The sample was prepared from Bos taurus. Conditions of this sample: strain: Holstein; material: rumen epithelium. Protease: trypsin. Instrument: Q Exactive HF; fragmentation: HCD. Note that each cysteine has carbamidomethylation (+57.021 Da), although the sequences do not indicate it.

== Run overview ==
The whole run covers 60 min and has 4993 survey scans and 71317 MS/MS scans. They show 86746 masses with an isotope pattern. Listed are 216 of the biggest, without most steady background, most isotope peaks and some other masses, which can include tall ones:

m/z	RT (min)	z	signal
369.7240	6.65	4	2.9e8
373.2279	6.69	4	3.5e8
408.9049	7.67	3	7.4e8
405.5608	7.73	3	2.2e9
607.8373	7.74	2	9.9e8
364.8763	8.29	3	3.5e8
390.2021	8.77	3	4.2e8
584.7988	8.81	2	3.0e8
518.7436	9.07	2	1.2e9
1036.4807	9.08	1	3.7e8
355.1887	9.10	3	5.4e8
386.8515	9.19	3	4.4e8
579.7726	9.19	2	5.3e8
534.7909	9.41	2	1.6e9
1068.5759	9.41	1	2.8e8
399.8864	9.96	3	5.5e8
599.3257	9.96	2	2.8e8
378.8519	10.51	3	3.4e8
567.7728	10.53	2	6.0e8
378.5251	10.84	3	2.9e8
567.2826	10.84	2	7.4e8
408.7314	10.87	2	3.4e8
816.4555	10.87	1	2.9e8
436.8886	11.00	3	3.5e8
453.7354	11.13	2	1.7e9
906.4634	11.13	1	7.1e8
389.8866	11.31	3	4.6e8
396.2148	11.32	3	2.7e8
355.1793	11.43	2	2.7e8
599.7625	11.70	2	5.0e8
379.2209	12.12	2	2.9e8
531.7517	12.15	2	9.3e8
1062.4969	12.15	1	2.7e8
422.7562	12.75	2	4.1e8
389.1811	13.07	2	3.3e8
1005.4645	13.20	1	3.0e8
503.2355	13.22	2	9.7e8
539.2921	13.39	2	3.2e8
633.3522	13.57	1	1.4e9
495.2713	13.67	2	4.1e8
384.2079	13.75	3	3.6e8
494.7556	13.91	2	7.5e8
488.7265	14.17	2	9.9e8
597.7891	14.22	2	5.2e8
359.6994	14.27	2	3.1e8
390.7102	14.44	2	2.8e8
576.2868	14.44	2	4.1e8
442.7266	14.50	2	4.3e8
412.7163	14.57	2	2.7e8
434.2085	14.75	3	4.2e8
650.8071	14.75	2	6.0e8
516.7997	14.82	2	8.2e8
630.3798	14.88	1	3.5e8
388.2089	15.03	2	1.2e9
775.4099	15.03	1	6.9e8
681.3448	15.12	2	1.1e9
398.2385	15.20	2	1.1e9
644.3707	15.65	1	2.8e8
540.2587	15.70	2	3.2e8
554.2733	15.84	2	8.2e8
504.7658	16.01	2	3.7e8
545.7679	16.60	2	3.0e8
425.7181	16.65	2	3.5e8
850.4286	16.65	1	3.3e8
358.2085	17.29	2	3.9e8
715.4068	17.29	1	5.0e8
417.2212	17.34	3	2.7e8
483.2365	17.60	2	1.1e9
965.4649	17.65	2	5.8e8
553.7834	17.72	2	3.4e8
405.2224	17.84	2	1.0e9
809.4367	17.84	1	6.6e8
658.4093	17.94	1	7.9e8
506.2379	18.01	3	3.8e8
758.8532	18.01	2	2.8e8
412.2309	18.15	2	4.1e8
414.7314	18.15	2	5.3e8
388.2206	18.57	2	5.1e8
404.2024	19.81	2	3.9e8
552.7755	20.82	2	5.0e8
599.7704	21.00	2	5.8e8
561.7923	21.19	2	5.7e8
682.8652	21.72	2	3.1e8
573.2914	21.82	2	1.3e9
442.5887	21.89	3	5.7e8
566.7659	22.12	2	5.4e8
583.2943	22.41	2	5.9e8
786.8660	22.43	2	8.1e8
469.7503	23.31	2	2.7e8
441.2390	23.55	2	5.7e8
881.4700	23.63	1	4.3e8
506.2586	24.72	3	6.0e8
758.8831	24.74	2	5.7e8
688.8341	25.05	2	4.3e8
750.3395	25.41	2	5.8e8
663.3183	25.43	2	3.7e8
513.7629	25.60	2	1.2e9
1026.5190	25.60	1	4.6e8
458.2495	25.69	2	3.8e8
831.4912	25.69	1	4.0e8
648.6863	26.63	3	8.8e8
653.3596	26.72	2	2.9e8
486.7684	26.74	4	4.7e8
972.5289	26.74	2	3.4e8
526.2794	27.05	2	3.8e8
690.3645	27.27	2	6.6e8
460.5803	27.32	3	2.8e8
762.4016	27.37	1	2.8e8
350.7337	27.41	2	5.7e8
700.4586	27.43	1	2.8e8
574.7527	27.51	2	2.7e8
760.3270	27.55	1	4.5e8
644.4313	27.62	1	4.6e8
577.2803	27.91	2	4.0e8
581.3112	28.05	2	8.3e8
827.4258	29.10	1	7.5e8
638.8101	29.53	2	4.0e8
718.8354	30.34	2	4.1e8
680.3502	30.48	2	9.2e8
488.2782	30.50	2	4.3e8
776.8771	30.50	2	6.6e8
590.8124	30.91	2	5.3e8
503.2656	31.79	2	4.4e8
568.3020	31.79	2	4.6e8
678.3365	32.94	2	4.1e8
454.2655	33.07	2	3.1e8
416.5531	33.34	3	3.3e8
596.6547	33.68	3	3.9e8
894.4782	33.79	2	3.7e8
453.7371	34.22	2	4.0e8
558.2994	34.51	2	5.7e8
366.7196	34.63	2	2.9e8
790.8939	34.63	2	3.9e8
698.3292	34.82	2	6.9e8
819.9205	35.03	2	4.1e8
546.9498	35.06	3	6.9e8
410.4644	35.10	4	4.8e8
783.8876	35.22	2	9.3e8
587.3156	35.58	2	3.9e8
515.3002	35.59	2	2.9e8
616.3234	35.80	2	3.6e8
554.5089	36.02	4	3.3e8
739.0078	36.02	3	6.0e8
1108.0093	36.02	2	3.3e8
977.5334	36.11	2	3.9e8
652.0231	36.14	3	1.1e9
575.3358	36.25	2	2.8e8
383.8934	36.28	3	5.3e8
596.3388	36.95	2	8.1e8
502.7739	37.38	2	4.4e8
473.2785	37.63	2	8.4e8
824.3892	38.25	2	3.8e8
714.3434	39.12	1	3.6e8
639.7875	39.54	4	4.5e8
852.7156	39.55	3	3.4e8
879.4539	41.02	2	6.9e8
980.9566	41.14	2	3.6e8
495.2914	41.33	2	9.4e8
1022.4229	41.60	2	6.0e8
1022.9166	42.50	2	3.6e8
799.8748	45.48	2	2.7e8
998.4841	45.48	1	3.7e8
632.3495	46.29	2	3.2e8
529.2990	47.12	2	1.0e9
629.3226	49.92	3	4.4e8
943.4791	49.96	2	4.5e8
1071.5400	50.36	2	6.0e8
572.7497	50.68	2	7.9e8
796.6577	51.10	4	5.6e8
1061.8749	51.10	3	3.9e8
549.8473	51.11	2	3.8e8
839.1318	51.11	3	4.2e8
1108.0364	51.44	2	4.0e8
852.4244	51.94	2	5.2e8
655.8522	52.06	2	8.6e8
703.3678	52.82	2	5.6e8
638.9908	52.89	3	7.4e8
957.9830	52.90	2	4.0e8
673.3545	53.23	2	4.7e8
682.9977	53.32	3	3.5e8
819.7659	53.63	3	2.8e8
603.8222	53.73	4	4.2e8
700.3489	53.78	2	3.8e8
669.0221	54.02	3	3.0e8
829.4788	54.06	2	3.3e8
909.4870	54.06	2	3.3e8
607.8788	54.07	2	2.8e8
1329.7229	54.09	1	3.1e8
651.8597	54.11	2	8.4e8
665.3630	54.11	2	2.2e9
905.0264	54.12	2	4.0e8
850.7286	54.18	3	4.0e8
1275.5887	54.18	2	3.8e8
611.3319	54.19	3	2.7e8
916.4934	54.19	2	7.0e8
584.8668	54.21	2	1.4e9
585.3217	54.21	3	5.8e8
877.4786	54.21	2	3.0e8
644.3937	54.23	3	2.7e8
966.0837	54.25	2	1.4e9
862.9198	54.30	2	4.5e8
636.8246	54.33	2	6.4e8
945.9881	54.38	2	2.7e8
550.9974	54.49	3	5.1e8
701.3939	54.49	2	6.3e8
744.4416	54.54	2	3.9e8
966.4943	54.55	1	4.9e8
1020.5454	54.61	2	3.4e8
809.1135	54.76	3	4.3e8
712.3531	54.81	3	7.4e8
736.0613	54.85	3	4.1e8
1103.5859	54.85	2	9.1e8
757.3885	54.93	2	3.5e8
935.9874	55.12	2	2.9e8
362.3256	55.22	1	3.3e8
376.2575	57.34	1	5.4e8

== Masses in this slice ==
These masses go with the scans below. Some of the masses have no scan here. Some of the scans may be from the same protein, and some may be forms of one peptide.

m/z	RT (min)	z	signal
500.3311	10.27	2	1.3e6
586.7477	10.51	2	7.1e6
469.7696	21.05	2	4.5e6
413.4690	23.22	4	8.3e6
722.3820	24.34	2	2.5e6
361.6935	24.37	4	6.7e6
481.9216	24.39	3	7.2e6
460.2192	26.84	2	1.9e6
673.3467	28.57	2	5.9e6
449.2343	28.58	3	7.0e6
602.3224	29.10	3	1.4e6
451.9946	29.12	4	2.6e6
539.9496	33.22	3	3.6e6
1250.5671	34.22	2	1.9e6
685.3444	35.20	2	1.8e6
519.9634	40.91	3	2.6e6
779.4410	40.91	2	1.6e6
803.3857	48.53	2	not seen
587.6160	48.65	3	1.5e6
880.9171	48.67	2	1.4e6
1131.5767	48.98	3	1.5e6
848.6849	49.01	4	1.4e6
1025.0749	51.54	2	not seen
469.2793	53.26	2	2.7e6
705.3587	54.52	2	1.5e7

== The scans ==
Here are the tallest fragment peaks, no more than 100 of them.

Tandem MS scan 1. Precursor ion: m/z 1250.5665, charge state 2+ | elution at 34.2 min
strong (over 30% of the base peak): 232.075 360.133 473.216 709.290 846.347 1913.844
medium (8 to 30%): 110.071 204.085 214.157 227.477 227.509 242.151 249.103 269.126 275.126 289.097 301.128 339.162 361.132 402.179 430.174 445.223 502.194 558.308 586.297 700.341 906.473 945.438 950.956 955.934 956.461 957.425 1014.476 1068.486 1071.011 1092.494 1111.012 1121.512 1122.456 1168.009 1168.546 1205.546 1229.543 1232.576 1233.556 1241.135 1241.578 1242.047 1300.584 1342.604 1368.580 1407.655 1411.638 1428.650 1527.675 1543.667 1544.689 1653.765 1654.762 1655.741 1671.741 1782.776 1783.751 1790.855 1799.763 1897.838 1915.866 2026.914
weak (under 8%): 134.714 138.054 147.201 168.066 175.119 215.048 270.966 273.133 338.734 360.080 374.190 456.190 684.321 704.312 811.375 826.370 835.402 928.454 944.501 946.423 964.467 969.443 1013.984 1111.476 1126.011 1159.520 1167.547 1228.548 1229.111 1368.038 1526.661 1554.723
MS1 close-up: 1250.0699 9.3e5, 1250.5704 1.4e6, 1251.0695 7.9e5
Ion assignments: b3 = 360.13, b4 = 473.22, y15 = 1913.84, y5 = 709.29, b2 = 232.08, y6 = 846.35, y8 = 1092.49, y11-NH3 = 1411.64, y9 = 1229.54, y12 = 1543.67, b5 = 586.30, b14 isotope = 1654.76, a4 = 445.22, b14 = 1653.77, y7 = 945.44, y16 = 2026.91, int HY = 301.13, b15 = 1790.86, y14-NH3 = 1782.78, int CQL = 402.18, immonium H = 110.07, int QL = 242.15, y11 = 1428.65, y19-H2O^2 = 1205.55, a5 = 558.31, y13 = 1671.74, int HH = 275.13, y15^2 = 957.43, y10 = 1300.58, y14 = 1799.76, b12 = 1407.66, b6 = 700.34, y12-NH3 isotope = 1527.68, int HYE = 430.17, b8 = 956.46, int CQ = 289.10, b16-NH3^2 = 955.93, b4-NH3 = 456.19, b13 = 1554.72, b19^2 = 1167.55, b7-NH3 = 811.38, y18-NH3^2 = 1126.01, y12-NH3 = 1526.66, b16^2 = 964.47, int HY-CO = 273.13, b12^2 = 704.31
Peptide candidates:
  ACQLINQQDQAHFVHHYENF as its M+1 isotope (high)
From: NAD(P)H oxidase (H2O2-forming) (DUOX2, E1BMS3)

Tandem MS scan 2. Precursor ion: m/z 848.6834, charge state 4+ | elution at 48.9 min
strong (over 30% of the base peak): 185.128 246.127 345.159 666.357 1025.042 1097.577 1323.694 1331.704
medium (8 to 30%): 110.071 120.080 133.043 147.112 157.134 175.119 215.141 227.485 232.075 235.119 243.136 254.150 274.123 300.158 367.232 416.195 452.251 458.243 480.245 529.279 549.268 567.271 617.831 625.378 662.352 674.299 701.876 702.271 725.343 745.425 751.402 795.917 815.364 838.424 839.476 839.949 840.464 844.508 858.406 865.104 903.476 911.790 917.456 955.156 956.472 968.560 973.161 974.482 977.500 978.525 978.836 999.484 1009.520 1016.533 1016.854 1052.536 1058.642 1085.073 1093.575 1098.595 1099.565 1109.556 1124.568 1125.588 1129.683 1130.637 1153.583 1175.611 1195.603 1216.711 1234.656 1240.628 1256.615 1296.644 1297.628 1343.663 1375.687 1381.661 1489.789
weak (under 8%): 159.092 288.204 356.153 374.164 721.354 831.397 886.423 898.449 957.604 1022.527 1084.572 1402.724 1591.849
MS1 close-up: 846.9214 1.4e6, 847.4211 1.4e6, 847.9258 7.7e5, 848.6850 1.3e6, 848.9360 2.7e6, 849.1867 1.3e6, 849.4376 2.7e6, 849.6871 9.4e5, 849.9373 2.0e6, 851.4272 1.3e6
Ion assignments: b3 = 345.16, y18^2 = 1025.04, y11^2 = 666.36, y11 = 1331.70, int CL-CO = 246.13, b2 = 185.13, y24^3 = 917.46, y26^3 = 978.84, y25^3 = 955.16, immonium C(cam) = 133.04, a2 = 157.13, int ACLA = 416.20, int CL = 274.12, y1 = 175.12, y8 = 968.56, immonium H = 110.07, b5 = 529.28, y19^2 = 1093.58, int AC = 232.08, int HP = 235.12, y27^3 = 1016.53, y10^2 = 617.83, y10 = 1234.66, y19-H2O^2 isotope = 1085.07, b4 = 458.24, int TL = 215.14, y13 = 1489.79, y24^2 = 1375.69, immonium F = 120.08, y5 = 625.38, y22^2 = 1296.64, y12^2 = 701.88, y14^2 = 795.92, y2 = 288.20, y23^3 = 898.45, y19-H2O^2 = 1084.57
Peptide candidates:
  IACLALGTNEYHPFTLTSAPHEETLSLHIR (high)
From: NAD(P)H oxidase (H2O2-forming) (DUOX2, E1BMS3)
Another precursor seems to contribute: STGGAPTFNITVTMTAK [z=2] - y1 = 147.11, b5 = 374.16, y7 = 751.40, y9 = 978.53, y12 = 1323.69

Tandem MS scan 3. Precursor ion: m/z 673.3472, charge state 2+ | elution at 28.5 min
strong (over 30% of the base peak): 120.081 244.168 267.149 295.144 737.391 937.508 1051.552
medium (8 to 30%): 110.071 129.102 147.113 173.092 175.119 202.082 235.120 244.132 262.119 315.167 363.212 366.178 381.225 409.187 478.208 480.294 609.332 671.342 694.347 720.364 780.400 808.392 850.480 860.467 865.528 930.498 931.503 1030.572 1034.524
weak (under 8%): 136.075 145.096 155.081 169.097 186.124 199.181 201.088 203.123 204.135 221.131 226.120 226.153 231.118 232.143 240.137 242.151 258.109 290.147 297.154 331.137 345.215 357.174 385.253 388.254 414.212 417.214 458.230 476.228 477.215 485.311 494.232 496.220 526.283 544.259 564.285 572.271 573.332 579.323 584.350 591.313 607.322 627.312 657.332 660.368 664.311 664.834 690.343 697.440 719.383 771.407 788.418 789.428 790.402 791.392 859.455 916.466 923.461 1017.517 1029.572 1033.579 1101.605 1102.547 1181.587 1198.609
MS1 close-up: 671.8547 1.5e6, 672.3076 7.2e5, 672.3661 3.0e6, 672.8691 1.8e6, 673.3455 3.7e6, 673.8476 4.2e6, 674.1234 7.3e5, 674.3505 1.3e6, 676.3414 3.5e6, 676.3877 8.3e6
Ion assignments: a2 = 267.15, immonium F = 120.08, y9 = 1051.55, y2 = 244.17, y6 = 737.39, y8 = 937.51, b2 = 295.14, y3 = 381.23, y7 = 850.48, y5 = 609.33, immonium H = 110.07, y1-H2O = 129.10, y9-NH3 = 1034.52, y1 = 147.11, y6-NH3 = 720.36, int FN = 262.12, int NS = 202.08, b3 = 409.19, y4 = 480.29, y3-H2O = 363.21, b4-H2O = 478.21, int EVH = 366.18, int HP = 235.12, y6-H2O = 719.38, y2-H2O = 226.15, int LQ = 242.15, y10 = 1198.61, y9^2 = 526.28, b4 = 496.22, precursor-NH3^2 = 664.83, b9 = 1102.55, int QEV = 357.17, int QE = 258.11, b10-H2O = 1181.59
Peptide candidates:
  FFNSLQEVHPK (high)
From: NAD(P)H oxidase (H2O2-forming) (DUOX2, E1BMS3)
Another precursor seems to contribute: TAAAVAAQSGILDR [z=2] - b2 = 173.09, y1 = 175.12, y2 = 290.15, b4 = 315.17, y5 = 573.33, y6 = 660.37, y9 = 930.50, y10 = 1029.57

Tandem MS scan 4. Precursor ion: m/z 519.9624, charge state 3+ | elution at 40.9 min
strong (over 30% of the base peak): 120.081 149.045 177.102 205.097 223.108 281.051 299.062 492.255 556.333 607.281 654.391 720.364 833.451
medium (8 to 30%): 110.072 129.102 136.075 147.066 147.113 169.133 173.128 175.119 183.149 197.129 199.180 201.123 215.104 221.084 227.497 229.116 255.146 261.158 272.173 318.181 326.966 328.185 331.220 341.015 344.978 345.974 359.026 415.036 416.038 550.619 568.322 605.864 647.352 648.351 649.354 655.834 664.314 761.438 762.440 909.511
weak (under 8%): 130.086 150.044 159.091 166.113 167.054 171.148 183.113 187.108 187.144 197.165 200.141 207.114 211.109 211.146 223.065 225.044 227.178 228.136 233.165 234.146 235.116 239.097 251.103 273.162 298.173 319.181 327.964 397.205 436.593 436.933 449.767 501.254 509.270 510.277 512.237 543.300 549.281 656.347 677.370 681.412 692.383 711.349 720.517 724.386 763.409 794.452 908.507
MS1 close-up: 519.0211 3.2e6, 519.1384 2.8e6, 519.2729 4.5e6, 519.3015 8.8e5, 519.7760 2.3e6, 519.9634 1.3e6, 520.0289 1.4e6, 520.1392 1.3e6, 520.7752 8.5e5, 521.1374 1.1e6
Ion assignments: a2 = 223.11, y11^2 = 654.39, y9^2 = 556.33, y1 = 175.12, y10^2 = 605.86, y2 = 331.22, immonium Y = 136.08, b2 = 251.10, y2^2 = 166.11, y4 = 543.30, b12^2 = 692.38
Peptide candidates:
  SYPVTIQLLPDRR (fairly high)
From: NAD(P)H oxidase (H2O2-forming) (DUOX2, E1BMS3)
Another precursor seems to contribute: GFLIDGYPR [z=2] - b2 = 205.10, y2 = 272.17, b3 = 318.18, y4 = 492.26, y5 = 607.28, y6 = 720.36, y7 = 833.45

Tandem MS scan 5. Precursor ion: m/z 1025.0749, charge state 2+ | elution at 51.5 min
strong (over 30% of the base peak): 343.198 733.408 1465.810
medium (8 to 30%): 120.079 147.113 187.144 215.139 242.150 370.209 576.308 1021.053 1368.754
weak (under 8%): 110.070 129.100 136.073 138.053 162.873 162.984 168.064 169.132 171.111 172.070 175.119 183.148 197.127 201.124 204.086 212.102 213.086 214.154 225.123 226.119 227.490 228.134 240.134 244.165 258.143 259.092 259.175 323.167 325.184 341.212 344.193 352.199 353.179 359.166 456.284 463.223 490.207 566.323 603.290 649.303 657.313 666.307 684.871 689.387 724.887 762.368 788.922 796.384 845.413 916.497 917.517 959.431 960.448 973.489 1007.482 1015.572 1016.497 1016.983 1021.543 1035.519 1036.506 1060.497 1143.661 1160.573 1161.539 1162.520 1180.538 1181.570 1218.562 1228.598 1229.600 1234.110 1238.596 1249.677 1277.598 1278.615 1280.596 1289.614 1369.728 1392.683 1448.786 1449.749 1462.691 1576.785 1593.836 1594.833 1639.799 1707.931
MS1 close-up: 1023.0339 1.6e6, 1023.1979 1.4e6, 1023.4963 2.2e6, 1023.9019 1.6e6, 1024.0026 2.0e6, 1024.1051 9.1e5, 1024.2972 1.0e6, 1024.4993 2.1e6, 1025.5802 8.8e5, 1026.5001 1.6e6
Ion assignments: y13 = 1465.81, y13^2 = 733.41, b3 = 343.20, a2 = 187.14, y12 = 1368.75, int IQ = 242.15, b2 = 215.14, y5 = 576.31, int QLQ = 370.21, y1 = 175.12, b4 = 456.28, y13-NH3 = 1448.79, int QP = 226.12, y4 = 463.22, b2-H2O = 197.13, y3-NH3 = 359.17, int IQ-CO = 214.15, y12^2 = 684.87, b3-H2O = 325.18, y6 = 689.39, y9 = 1015.57, int LS = 201.12, y14-NH3^2 = 788.92, y13-NH3^2 = 724.89, y10 = 1143.66, b5-H2O = 566.32, int QV = 228.13
Peptide candidates:
  TIQLQPPQQVNLILSSNR (high)
From: NAD(P)H oxidase (H2O2-forming) (DUOX2, E1BMS3)

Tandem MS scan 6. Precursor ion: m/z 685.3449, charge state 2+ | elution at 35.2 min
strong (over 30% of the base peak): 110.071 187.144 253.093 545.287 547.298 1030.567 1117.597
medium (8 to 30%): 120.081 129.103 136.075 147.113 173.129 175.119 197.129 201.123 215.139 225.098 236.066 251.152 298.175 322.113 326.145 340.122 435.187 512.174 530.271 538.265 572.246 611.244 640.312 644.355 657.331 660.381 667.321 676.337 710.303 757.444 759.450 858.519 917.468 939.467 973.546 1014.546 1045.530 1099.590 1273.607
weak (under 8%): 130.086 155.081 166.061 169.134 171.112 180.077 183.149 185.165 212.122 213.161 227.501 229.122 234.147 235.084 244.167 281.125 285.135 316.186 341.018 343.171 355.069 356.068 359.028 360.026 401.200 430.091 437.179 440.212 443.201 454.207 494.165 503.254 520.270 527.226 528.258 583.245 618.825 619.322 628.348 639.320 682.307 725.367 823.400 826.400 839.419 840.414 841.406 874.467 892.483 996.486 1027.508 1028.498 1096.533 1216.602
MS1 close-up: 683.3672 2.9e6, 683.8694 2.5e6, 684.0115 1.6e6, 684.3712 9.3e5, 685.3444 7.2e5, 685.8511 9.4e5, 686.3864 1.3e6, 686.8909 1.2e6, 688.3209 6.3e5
Ion assignments: b2 = 253.09, y10 = 1117.60, immonium H = 110.07, y9 = 1030.57, y4 = 547.30, a2 = 225.10, y7 = 858.52, y6 = 759.45, y5 = 660.38, y1 = 175.12, b5 = 512.17, y4-NH3 = 530.27, b3 = 340.12, b7 = 710.30, precursor-H2O^2 = 676.34, y8 = 973.55, b6 = 611.24, immonium F = 120.08, y10-H2O = 1099.59, b3-H2O = 322.11, b2-H2O = 235.08, b8 = 823.40, y11-NH3^2 = 619.32, int VL-CO = 185.17, b5-H2O = 494.17, y11-H2O^2 = 618.83, a6 = 583.25, int VL = 213.16
Peptide candidates:
  DHSGDVVLPFQR (high)
From: NAD(P)H oxidase (H2O2-forming) (DUOX2, E1BMS3)

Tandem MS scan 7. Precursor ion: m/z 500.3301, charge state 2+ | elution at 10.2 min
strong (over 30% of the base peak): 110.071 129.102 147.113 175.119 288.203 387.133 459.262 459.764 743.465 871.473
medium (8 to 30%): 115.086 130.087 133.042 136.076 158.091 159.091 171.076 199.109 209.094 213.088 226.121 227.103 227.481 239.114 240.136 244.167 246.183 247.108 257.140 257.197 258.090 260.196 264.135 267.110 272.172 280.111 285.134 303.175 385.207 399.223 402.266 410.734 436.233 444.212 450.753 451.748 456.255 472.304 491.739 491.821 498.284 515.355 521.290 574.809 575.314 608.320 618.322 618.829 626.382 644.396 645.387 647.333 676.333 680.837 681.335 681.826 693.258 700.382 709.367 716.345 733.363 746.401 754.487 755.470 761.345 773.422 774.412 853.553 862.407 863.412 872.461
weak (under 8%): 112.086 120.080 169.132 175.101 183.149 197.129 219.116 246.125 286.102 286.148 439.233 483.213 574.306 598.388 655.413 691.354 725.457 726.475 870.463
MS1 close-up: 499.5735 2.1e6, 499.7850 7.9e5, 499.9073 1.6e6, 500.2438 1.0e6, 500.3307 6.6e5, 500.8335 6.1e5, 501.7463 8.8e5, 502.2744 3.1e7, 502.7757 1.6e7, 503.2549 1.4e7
Ion assignments: y1-H2O = 129.10, y1 = 147.11, y7 = 743.47, b7 = 754.49, y2 = 246.18, y6 = 644.40, y1-NH3 = 130.09, b2 = 257.20, y4 = 402.27, y5 = 515.36, y6-H2O = 626.38, b8 = 853.55, precursor-NH3^2 = 491.82, b5 = 598.39, b6 = 655.41, y7-H2O = 725.46
Peptide candidates:
  KKVEIGVVK (high)
From: NAD(P)H oxidase (H2O2-forming) (DUOX2, E1BMS3)

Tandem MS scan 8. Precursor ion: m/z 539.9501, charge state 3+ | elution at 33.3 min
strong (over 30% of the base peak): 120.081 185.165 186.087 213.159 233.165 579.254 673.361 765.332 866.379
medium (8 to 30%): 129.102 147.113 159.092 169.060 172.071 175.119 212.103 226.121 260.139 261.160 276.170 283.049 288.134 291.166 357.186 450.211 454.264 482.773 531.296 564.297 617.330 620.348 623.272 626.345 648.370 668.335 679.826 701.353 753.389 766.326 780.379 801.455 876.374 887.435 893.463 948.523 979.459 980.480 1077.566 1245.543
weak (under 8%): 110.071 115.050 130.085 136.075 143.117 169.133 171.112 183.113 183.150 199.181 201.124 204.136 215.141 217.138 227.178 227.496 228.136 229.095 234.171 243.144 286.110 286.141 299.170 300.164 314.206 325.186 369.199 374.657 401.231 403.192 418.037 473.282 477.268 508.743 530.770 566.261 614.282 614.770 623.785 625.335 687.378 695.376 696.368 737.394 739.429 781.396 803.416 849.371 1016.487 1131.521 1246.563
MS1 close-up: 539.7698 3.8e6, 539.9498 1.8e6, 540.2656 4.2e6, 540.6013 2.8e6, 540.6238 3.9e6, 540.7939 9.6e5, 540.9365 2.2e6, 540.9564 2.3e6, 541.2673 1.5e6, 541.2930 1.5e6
Ion assignments: y6 = 673.36, immonium F = 120.08, y11^2 = 617.33, y1 = 175.12, y8 = 948.52, y7 = 801.46, b3 = 172.07, y7^2 = 401.23, b2 = 115.05, y13^2 = 695.38, b4 = 229.10
Peptide candidates:
  GGGGGVGDIFKPNISSR (high)
From: NAD(P)H oxidase (H2O2-forming) (DUOX2, E1BMS3)
Another precursor seems to contribute: GQILMPNIGYGSNKK [z=3] - y1 = 147.11, b2 = 186.09, b3 = 299.17, y6 = 696.37, y7 = 753.39, y10 = 1077.57

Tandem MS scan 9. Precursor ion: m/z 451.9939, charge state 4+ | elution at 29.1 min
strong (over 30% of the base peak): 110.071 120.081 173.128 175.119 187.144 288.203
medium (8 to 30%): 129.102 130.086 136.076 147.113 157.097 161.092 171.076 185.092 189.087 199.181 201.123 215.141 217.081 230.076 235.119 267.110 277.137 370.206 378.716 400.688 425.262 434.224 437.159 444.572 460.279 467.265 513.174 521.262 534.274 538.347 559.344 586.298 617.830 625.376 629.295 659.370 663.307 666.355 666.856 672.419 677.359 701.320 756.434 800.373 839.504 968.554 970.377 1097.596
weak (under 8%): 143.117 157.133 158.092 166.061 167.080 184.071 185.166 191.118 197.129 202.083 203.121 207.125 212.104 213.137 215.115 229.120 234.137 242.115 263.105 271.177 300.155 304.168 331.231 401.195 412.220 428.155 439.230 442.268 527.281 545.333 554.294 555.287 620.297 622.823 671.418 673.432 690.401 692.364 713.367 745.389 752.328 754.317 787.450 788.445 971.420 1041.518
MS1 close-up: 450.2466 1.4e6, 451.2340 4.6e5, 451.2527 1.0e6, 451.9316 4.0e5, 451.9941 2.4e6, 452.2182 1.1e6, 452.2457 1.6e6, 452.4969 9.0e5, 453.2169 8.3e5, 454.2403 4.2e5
Against scan 2, this peptide measures about 1586.76 Da lighter. The peaks in common include that scan's y1, y2, y5, y8, y10^2 and y11^2.
Ion assignments: a2 = 187.14, y2 = 288.20, immonium H = 110.07, y1 = 175.12, y5 = 625.38, y3 = 425.26, y10^2 = 617.83, y11^2 isotope = 666.86, y11^2 = 666.36, b2 = 215.14, y9 = 1097.60, y11^3 = 444.57, y8 = 968.55, y4 = 538.35, y7 = 839.50, y10^3 = 412.22, y3^2 = 213.14, y1-NH3 = 158.09, b2-H2O = 197.13, y2-NH3 = 271.18, y13^2 = 745.39
Peptide candidates:
  TLTSAPHEETLSLHIR (high)
From: NAD(P)H oxidase (H2O2-forming) (DUOX2, E1BMS3)

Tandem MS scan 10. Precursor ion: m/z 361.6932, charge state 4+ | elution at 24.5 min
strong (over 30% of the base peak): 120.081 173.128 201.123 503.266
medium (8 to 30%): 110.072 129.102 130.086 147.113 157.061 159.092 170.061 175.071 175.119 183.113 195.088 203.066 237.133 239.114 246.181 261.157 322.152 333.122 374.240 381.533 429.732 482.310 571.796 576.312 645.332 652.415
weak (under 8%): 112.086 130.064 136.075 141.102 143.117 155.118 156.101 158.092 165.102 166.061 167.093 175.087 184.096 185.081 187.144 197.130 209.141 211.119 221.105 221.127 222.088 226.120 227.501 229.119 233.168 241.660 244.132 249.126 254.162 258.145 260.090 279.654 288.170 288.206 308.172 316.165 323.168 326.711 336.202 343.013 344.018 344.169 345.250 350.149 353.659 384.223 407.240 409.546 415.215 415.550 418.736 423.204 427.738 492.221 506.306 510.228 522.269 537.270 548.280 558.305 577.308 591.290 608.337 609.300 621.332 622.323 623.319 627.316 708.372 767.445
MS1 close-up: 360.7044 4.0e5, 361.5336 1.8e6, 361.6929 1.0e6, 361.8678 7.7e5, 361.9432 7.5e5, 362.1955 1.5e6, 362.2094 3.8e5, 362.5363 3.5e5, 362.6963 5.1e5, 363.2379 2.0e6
Ion assignments: b2 = 201.12, y8^2 = 503.27, immonium F = 120.08, a2 = 173.13, immonium H = 110.07, y1 = 175.12, y9^3 = 381.53, y5 = 645.33, y9^2 = 571.80, y7^2 = 429.73, int TH = 239.11, b2-H2O = 183.11, y10^3 isotope = 415.55, y10^3 = 415.22, y10^2 = 622.32, y4 = 548.28, y5^2 = 323.17, y3^2 = 226.12, immonium R-NH3 = 112.09, int RP = 254.16, int TH-CO = 211.12, int TH-H2O = 221.11, y1-NH3 = 158.09, y5-H2O = 627.32
Peptide candidates:
  SITHFGRPPFER (high)
From: NAD(P)H oxidase (H2O2-forming) (DUOX2, E1BMS3)

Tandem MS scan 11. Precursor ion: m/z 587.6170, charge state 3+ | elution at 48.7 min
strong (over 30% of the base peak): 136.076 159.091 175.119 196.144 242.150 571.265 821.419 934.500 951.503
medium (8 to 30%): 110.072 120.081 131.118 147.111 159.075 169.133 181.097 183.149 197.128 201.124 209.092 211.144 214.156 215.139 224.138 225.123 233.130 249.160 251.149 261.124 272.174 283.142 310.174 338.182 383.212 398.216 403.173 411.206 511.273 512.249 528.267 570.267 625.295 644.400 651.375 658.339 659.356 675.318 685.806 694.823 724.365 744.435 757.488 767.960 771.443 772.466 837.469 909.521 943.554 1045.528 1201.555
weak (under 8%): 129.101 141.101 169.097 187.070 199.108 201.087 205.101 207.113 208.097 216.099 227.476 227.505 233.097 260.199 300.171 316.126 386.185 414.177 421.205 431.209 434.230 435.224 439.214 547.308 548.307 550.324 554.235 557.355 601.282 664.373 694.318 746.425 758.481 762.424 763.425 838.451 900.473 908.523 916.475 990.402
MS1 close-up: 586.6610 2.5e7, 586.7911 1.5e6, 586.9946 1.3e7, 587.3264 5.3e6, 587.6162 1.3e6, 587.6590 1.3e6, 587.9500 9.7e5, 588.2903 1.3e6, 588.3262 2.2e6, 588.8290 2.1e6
Ion assignments: immonium Y = 136.08, immonium W = 159.09, y1 = 175.12, y5 = 658.34, y3 = 383.21, immonium H = 110.07, immonium F = 120.08, y10 = 1201.56, y4 = 511.27, a2 = 233.13, y11^2 isotope = 694.82, b2 = 261.12, y11-NH3^2 = 685.81, y7 = 900.47, y10^2 = 601.28, y11^2 = 694.32, b8 = 990.40
Peptide candidates:
  YPLWGDEELFQHAR (high)
From: NAD(P)H oxidase (H2O2-forming) (DUOX2, E1BMS3)
Another precursor seems to contribute: LQLPVWEYK [z=2] - y1 = 147.11, b2 = 242.15, y2 = 310.17, y3 = 439.21, y4 = 625.30, y5 = 724.37, y6 = 821.42, y7 = 934.50

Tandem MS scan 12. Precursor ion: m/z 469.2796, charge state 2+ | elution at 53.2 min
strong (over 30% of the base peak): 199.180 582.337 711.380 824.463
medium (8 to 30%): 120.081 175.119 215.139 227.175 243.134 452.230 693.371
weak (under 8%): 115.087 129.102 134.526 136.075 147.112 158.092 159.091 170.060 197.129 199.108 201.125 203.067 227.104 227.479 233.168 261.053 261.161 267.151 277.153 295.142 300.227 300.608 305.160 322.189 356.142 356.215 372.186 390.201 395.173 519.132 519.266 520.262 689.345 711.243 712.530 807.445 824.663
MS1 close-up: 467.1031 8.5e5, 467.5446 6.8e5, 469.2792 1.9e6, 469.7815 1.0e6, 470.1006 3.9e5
Ion assignments: y5 = 711.38, a2 = 199.18, y6 = 824.46, y4 = 582.34, y1 = 175.12, b2 = 227.18, int LE = 243.13, y3-NH3 = 452.23, int LE-CO = 215.14, y5-H2O = 693.37, immonium F = 120.08, y2-NH3 = 305.16, y2 = 322.19, b3 = 356.22, int FF-CO = 267.15, int FF = 295.14, int IF = 261.16, y1-NH3 = 158.09, int EIF = 390.20, y6-NH3 = 807.45
Peptide candidates:
  ILEIFFR (fairly high)
From: NAD(P)H oxidase (H2O2-forming) (DUOX2, E1BMS3)

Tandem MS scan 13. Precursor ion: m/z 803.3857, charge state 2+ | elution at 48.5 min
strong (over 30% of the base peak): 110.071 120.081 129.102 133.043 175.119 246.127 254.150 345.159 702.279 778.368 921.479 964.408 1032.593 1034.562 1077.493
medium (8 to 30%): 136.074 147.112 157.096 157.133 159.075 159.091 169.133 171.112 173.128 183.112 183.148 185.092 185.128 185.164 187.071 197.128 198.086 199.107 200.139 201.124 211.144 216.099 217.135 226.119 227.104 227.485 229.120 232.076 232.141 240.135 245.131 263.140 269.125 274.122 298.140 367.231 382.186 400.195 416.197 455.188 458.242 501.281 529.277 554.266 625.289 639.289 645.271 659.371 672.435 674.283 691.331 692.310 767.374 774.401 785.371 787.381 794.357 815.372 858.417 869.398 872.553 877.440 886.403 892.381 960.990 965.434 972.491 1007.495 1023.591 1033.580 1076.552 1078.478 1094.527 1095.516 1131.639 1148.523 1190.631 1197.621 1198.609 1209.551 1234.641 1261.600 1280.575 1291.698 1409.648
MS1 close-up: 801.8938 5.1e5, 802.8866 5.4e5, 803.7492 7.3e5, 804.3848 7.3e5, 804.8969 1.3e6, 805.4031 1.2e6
Against scan 2, the neutral mass is about 1785.95 Da lighter. Recurring here: scan 2's b2, b3, b4 and b5.
Ion assignments: b3 = 345.16, immonium H = 110.07, y8 = 964.41, y9 = 1077.49, immonium F = 120.08, immonium C(cam) = 133.04, y10 = 1148.52, int ACLA = 416.20, b2 = 185.13, y2 = 263.14, immonium Y = 136.07, y5-H2O = 674.28, y3 = 400.20, a2 = 157.13, b4 = 458.24, b5 = 529.28, a5 = 501.28, y11 = 1261.60, y5 = 692.31, y3-H2O = 382.19
Peptide candidates:
  IACLALGTNEYHPF (high)
From: NAD(P)H oxidase (H2O2-forming) (DUOX2, E1BMS3)

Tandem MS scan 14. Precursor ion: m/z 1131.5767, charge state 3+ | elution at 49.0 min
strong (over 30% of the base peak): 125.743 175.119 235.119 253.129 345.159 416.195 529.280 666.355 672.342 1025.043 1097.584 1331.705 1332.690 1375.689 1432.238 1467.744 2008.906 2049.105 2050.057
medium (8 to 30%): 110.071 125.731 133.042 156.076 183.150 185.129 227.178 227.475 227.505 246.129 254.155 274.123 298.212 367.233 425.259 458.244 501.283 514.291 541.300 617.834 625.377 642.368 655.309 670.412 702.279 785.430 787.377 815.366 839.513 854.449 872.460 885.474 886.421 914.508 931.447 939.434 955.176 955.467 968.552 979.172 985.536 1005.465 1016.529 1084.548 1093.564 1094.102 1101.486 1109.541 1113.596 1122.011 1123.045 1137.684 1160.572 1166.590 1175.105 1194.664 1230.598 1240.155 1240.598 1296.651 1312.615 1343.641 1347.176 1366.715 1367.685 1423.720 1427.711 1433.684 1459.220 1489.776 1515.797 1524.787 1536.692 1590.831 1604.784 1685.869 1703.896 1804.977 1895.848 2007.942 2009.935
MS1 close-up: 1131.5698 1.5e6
Ion assignments: b3 = 345.16, y11 = 1331.71, y24^2 = 1375.69, y18^2 = 1025.04, int HP = 235.12, y25^2 = 1432.24, y11^2 = 666.36, b5 = 529.28, int ACLA = 416.20, y26^2 = 1467.74, y18 = 2049.11, y1 = 175.12, y9 = 1097.58, y10^2 = 617.83, y8 = 968.55, b4 = 458.24, b2 = 185.13, y13 = 1489.78, b12 = 1343.64, immonium H = 110.07, y19^2 = 1093.56, a5 = 501.28, immonium C(cam) = 133.04, y23^2 = 1347.18, y14 = 1590.83, int CL = 274.12, y20^2 = 1175.11, y22^2 = 1296.65, y7 = 839.51, y5 = 625.38, y15-H2O = 1685.87, int CL-CO = 246.13, y25-NH3^2 = 1423.72, y16 = 1804.98, y21-H2O^2 = 1230.60, b26^2 = 1427.71, y15 = 1703.90, int LAL = 298.21, y19-H2O^2 = 1084.55, y27-NH3^2 = 1515.80, y18-NH3^2 = 1016.53, b6 = 642.37, y26-NH3^2 = 1459.22, y3 = 425.26, y20-NH3^2 = 1166.59
Peptide candidates:
  IACLALGTNEYHPFTLTSAPHEETLSLHIR as its M+1 isotope (high)
From: NAD(P)H oxidase (H2O2-forming) (DUOX2, E1BMS3)

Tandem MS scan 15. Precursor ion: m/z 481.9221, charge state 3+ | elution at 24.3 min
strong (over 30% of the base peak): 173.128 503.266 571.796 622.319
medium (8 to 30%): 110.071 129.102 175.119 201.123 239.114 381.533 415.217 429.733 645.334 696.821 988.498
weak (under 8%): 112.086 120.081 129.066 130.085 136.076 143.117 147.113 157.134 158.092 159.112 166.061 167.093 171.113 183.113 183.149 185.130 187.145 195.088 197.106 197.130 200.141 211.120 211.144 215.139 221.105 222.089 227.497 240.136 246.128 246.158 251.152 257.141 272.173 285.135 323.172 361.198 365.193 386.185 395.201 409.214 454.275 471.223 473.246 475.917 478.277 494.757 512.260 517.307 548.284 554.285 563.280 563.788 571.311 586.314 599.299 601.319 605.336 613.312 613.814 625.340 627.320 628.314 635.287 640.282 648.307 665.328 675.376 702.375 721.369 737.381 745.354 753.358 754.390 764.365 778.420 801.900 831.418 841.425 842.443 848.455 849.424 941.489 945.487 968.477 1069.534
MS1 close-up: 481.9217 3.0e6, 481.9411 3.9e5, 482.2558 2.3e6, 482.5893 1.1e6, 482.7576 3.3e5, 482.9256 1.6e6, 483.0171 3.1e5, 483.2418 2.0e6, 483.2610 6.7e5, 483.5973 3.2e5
Same neutral mass as scan 10, in a different charge state and at about the same time. The peaks in common include scan 10's y5, y5^2, y7^2, y8^2, y9^2, y9^3, y10^2 and y10^3.
Ion assignments: a2 = 173.13, y10^2 = 622.32, y8^2 = 503.27, y9^2 = 571.80, y1 = 175.12, y9^3 = 381.53, y5 = 645.33, immonium H = 110.07, int TH = 239.11, b2 = 201.12, y7^2 = 429.73, y10^3 = 415.22, y8-NH3 = 988.50, y7-NH3 = 841.43, y10-NH3^2 = 613.81, immonium F = 120.08, y9-NH3^2 = 563.28, y5^2 = 323.17, int IT = 215.14, int FGR = 361.20, y10-H2O^2 = 613.31, int IT-H2O = 197.13, y4 = 548.28, int TH-H2O = 221.11, int IT-CO = 187.15, int TH-CO = 211.12, int HF = 285.14, precursor-H2O^3 = 475.92, int HF-CO = 257.14, y1-NH3 = 158.09, int THF = 386.19, immonium R-NH3 = 112.09, y5-NH3 = 628.31, b2-H2O = 183.11, int PPFE = 471.22, y5-H2O = 627.32, y8-NH3^2 = 494.76
Peptide candidates:
  SITHFGRPPFER (high)
From: NAD(P)H oxidase (H2O2-forming) (DUOX2, E1BMS3)

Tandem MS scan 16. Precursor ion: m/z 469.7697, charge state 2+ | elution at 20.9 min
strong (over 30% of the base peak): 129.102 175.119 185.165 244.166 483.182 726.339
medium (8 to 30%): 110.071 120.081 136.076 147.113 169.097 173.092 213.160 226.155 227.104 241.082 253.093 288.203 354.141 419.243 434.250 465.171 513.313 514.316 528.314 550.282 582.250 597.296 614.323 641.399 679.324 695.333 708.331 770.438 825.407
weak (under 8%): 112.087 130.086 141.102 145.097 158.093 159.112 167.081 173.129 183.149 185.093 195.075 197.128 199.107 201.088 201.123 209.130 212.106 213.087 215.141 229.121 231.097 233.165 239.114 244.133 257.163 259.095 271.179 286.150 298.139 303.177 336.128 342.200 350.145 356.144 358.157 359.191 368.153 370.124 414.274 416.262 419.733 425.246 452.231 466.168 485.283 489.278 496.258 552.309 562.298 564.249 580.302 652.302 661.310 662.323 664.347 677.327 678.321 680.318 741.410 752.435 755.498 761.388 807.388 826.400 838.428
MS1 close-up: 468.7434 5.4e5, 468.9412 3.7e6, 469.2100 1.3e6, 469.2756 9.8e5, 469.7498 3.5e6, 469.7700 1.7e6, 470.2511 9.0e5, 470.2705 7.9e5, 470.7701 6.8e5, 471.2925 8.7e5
Ion assignments: y1-H2O = 129.10, y1 = 147.11, y7 = 641.40, y9^2 = 434.25, y8 = 770.44, y6 = 528.31, b2 = 169.10, a2 = 141.10, y1-NH3 = 130.09, b3 = 298.14, y8-H2O = 752.44, y4 = 414.27, y9-H2O^2 = 425.25
Peptide candidates:
  APELGGPGLK (fairly high)
From: NAD(P)H oxidase (H2O2-forming) (DUOX2, E1BMS3)

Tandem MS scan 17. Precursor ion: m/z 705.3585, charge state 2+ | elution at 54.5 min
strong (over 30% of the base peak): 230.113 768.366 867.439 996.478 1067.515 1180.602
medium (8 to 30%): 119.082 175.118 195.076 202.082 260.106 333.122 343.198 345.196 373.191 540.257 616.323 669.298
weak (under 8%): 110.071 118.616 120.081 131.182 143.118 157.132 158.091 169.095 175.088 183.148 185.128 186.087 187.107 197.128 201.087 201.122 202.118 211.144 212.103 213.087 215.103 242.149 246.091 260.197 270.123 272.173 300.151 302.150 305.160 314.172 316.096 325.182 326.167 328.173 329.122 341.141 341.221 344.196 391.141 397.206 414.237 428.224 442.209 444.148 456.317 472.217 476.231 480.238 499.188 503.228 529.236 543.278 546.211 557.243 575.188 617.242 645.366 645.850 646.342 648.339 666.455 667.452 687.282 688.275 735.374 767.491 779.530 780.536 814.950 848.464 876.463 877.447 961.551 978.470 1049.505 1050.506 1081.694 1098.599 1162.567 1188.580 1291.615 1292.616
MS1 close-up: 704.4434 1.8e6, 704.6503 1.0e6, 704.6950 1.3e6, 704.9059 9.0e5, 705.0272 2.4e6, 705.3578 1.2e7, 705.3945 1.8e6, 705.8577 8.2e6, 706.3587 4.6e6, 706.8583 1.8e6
Ion assignments: b2 = 230.11, y10 = 1180.60, y9 = 1067.52, y8 = 996.48, y6 = 768.37, y7 = 867.44, b3 = 343.20, y5 = 669.30, y4 = 540.26, y1 = 175.12, immonium F = 120.08, a2 = 202.12, b2-H2O = 212.10, int LA = 185.13, int LAE = 314.17, y8-H2O = 978.47, int AE = 201.09, b4 = 414.24, y2-NH3 = 305.16, b4-NH3 = 397.21, b5 = 543.28, b3-H2O = 325.18, int QL = 242.15, b3-NH3 = 326.17, y11-NH3 isotope = 1292.62, y9-NH3 = 1050.51, y11-NH3 = 1291.62, int LA-CO = 157.13, y1-NH3 = 158.09, b2-NH3 = 213.09, y9-H2O = 1049.51
Peptide candidates:
  TQLAEVVESMFR (high)
From: NAD(P)H oxidase (H2O2-forming) (DUOX2, E1BMS3)

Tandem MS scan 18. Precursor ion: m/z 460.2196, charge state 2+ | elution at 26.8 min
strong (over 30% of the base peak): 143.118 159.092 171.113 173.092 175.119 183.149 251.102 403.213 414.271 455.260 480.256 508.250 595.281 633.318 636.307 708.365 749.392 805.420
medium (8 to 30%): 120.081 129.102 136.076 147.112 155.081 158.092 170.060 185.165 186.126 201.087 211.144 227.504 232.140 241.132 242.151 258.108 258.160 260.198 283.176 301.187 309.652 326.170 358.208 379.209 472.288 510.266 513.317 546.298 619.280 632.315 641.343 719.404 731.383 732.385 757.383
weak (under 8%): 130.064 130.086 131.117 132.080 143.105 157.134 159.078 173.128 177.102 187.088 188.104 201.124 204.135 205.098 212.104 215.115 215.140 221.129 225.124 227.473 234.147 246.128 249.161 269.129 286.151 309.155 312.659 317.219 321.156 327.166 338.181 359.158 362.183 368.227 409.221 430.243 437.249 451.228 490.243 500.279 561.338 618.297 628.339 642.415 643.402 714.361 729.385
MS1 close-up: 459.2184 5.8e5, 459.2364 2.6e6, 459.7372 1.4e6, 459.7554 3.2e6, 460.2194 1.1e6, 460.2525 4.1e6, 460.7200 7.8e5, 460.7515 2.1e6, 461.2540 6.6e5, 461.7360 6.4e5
Ion assignments: immonium W = 159.09, y5 = 455.26, a2 = 251.10, y1-H2O = 129.10, y3-H2O = 283.18, y3 = 301.19, immonium Y = 136.08, y2-H2O = 186.13, y4 = 358.21, y1 = 147.11, y6 = 641.34, y1-NH3 = 130.09, y2 = 204.14, y6-NH3^2 = 312.66
Peptide candidates:
  DYWPGPGK (fairly high)
From: NAD(P)H oxidase (H2O2-forming) (DUOX2, E1BMS3)
Another precursor seems to contribute: LPLDAAYR [z=2] - y1 = 175.12, b2 = 211.14, y2 = 338.18, y3 = 409.22, y4 = 480.26, y5 = 595.28, y6 = 708.37, y7 = 805.42

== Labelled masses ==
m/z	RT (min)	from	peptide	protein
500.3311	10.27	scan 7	KKVEIGVVK	DUOX2
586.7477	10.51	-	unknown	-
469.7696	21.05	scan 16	APELGGPGLK	DUOX2
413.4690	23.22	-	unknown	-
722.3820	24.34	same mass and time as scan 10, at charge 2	SITHFGRPPFER	DUOX2
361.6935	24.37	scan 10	SITHFGRPPFER	DUOX2
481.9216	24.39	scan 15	SITHFGRPPFER	DUOX2
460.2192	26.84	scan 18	DYWPGPGK	DUOX2
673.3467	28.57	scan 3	FFNSLQEVHPK	DUOX2
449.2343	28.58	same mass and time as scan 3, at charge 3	FFNSLQEVHPK	DUOX2
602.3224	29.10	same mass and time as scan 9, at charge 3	TLTSAPHEETLSLHIR	DUOX2
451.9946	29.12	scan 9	TLTSAPHEETLSLHIR	DUOX2
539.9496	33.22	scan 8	GGGGGVGDIFKPNISSR	DUOX2
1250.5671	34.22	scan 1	ACQLINQQDQAHFVHHYENF as its M+1 isotope	DUOX2
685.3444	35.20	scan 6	DHSGDVVLPFQR	DUOX2
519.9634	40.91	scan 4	SYPVTIQLLPDRR	DUOX2
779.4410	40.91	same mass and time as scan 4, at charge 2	SYPVTIQLLPDRR	DUOX2
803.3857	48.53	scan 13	IACLALGTNEYHPF	DUOX2
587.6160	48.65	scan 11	YPLWGDEELFQHAR	DUOX2
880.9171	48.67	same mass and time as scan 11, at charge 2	YPLWGDEELFQHAR	DUOX2
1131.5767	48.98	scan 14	IACLALGTNEYHPFTLTSAPHEETLSLHIR as its M+1 isotope	DUOX2
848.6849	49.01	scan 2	IACLALGTNEYHPFTLTSAPHEETLSLHIR	DUOX2
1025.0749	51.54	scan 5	TIQLQPPQQVNLILSSNR	DUOX2
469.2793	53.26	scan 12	ILEIFFR	DUOX2
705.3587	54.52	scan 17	TQLAEVVESMFR	DUOX2

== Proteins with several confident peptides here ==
- Scans 1, 2, 3, 4, 5, 6, 7, 8, 9, 10, 11, 12, 13, 14, 15, 16, 17 and 18: 16 peptides of NAD(P)H oxidase (H2O2-forming) (DUOX2, E1BMS3). These scans cover residues 143-154, 273-286, 412-419, 659-671, 684-701, 767-773, 898-909, 944-960, 984-993, 1265-1273, 1302-1331, 1483-1505 and 1526-1545 of its 1545 residues.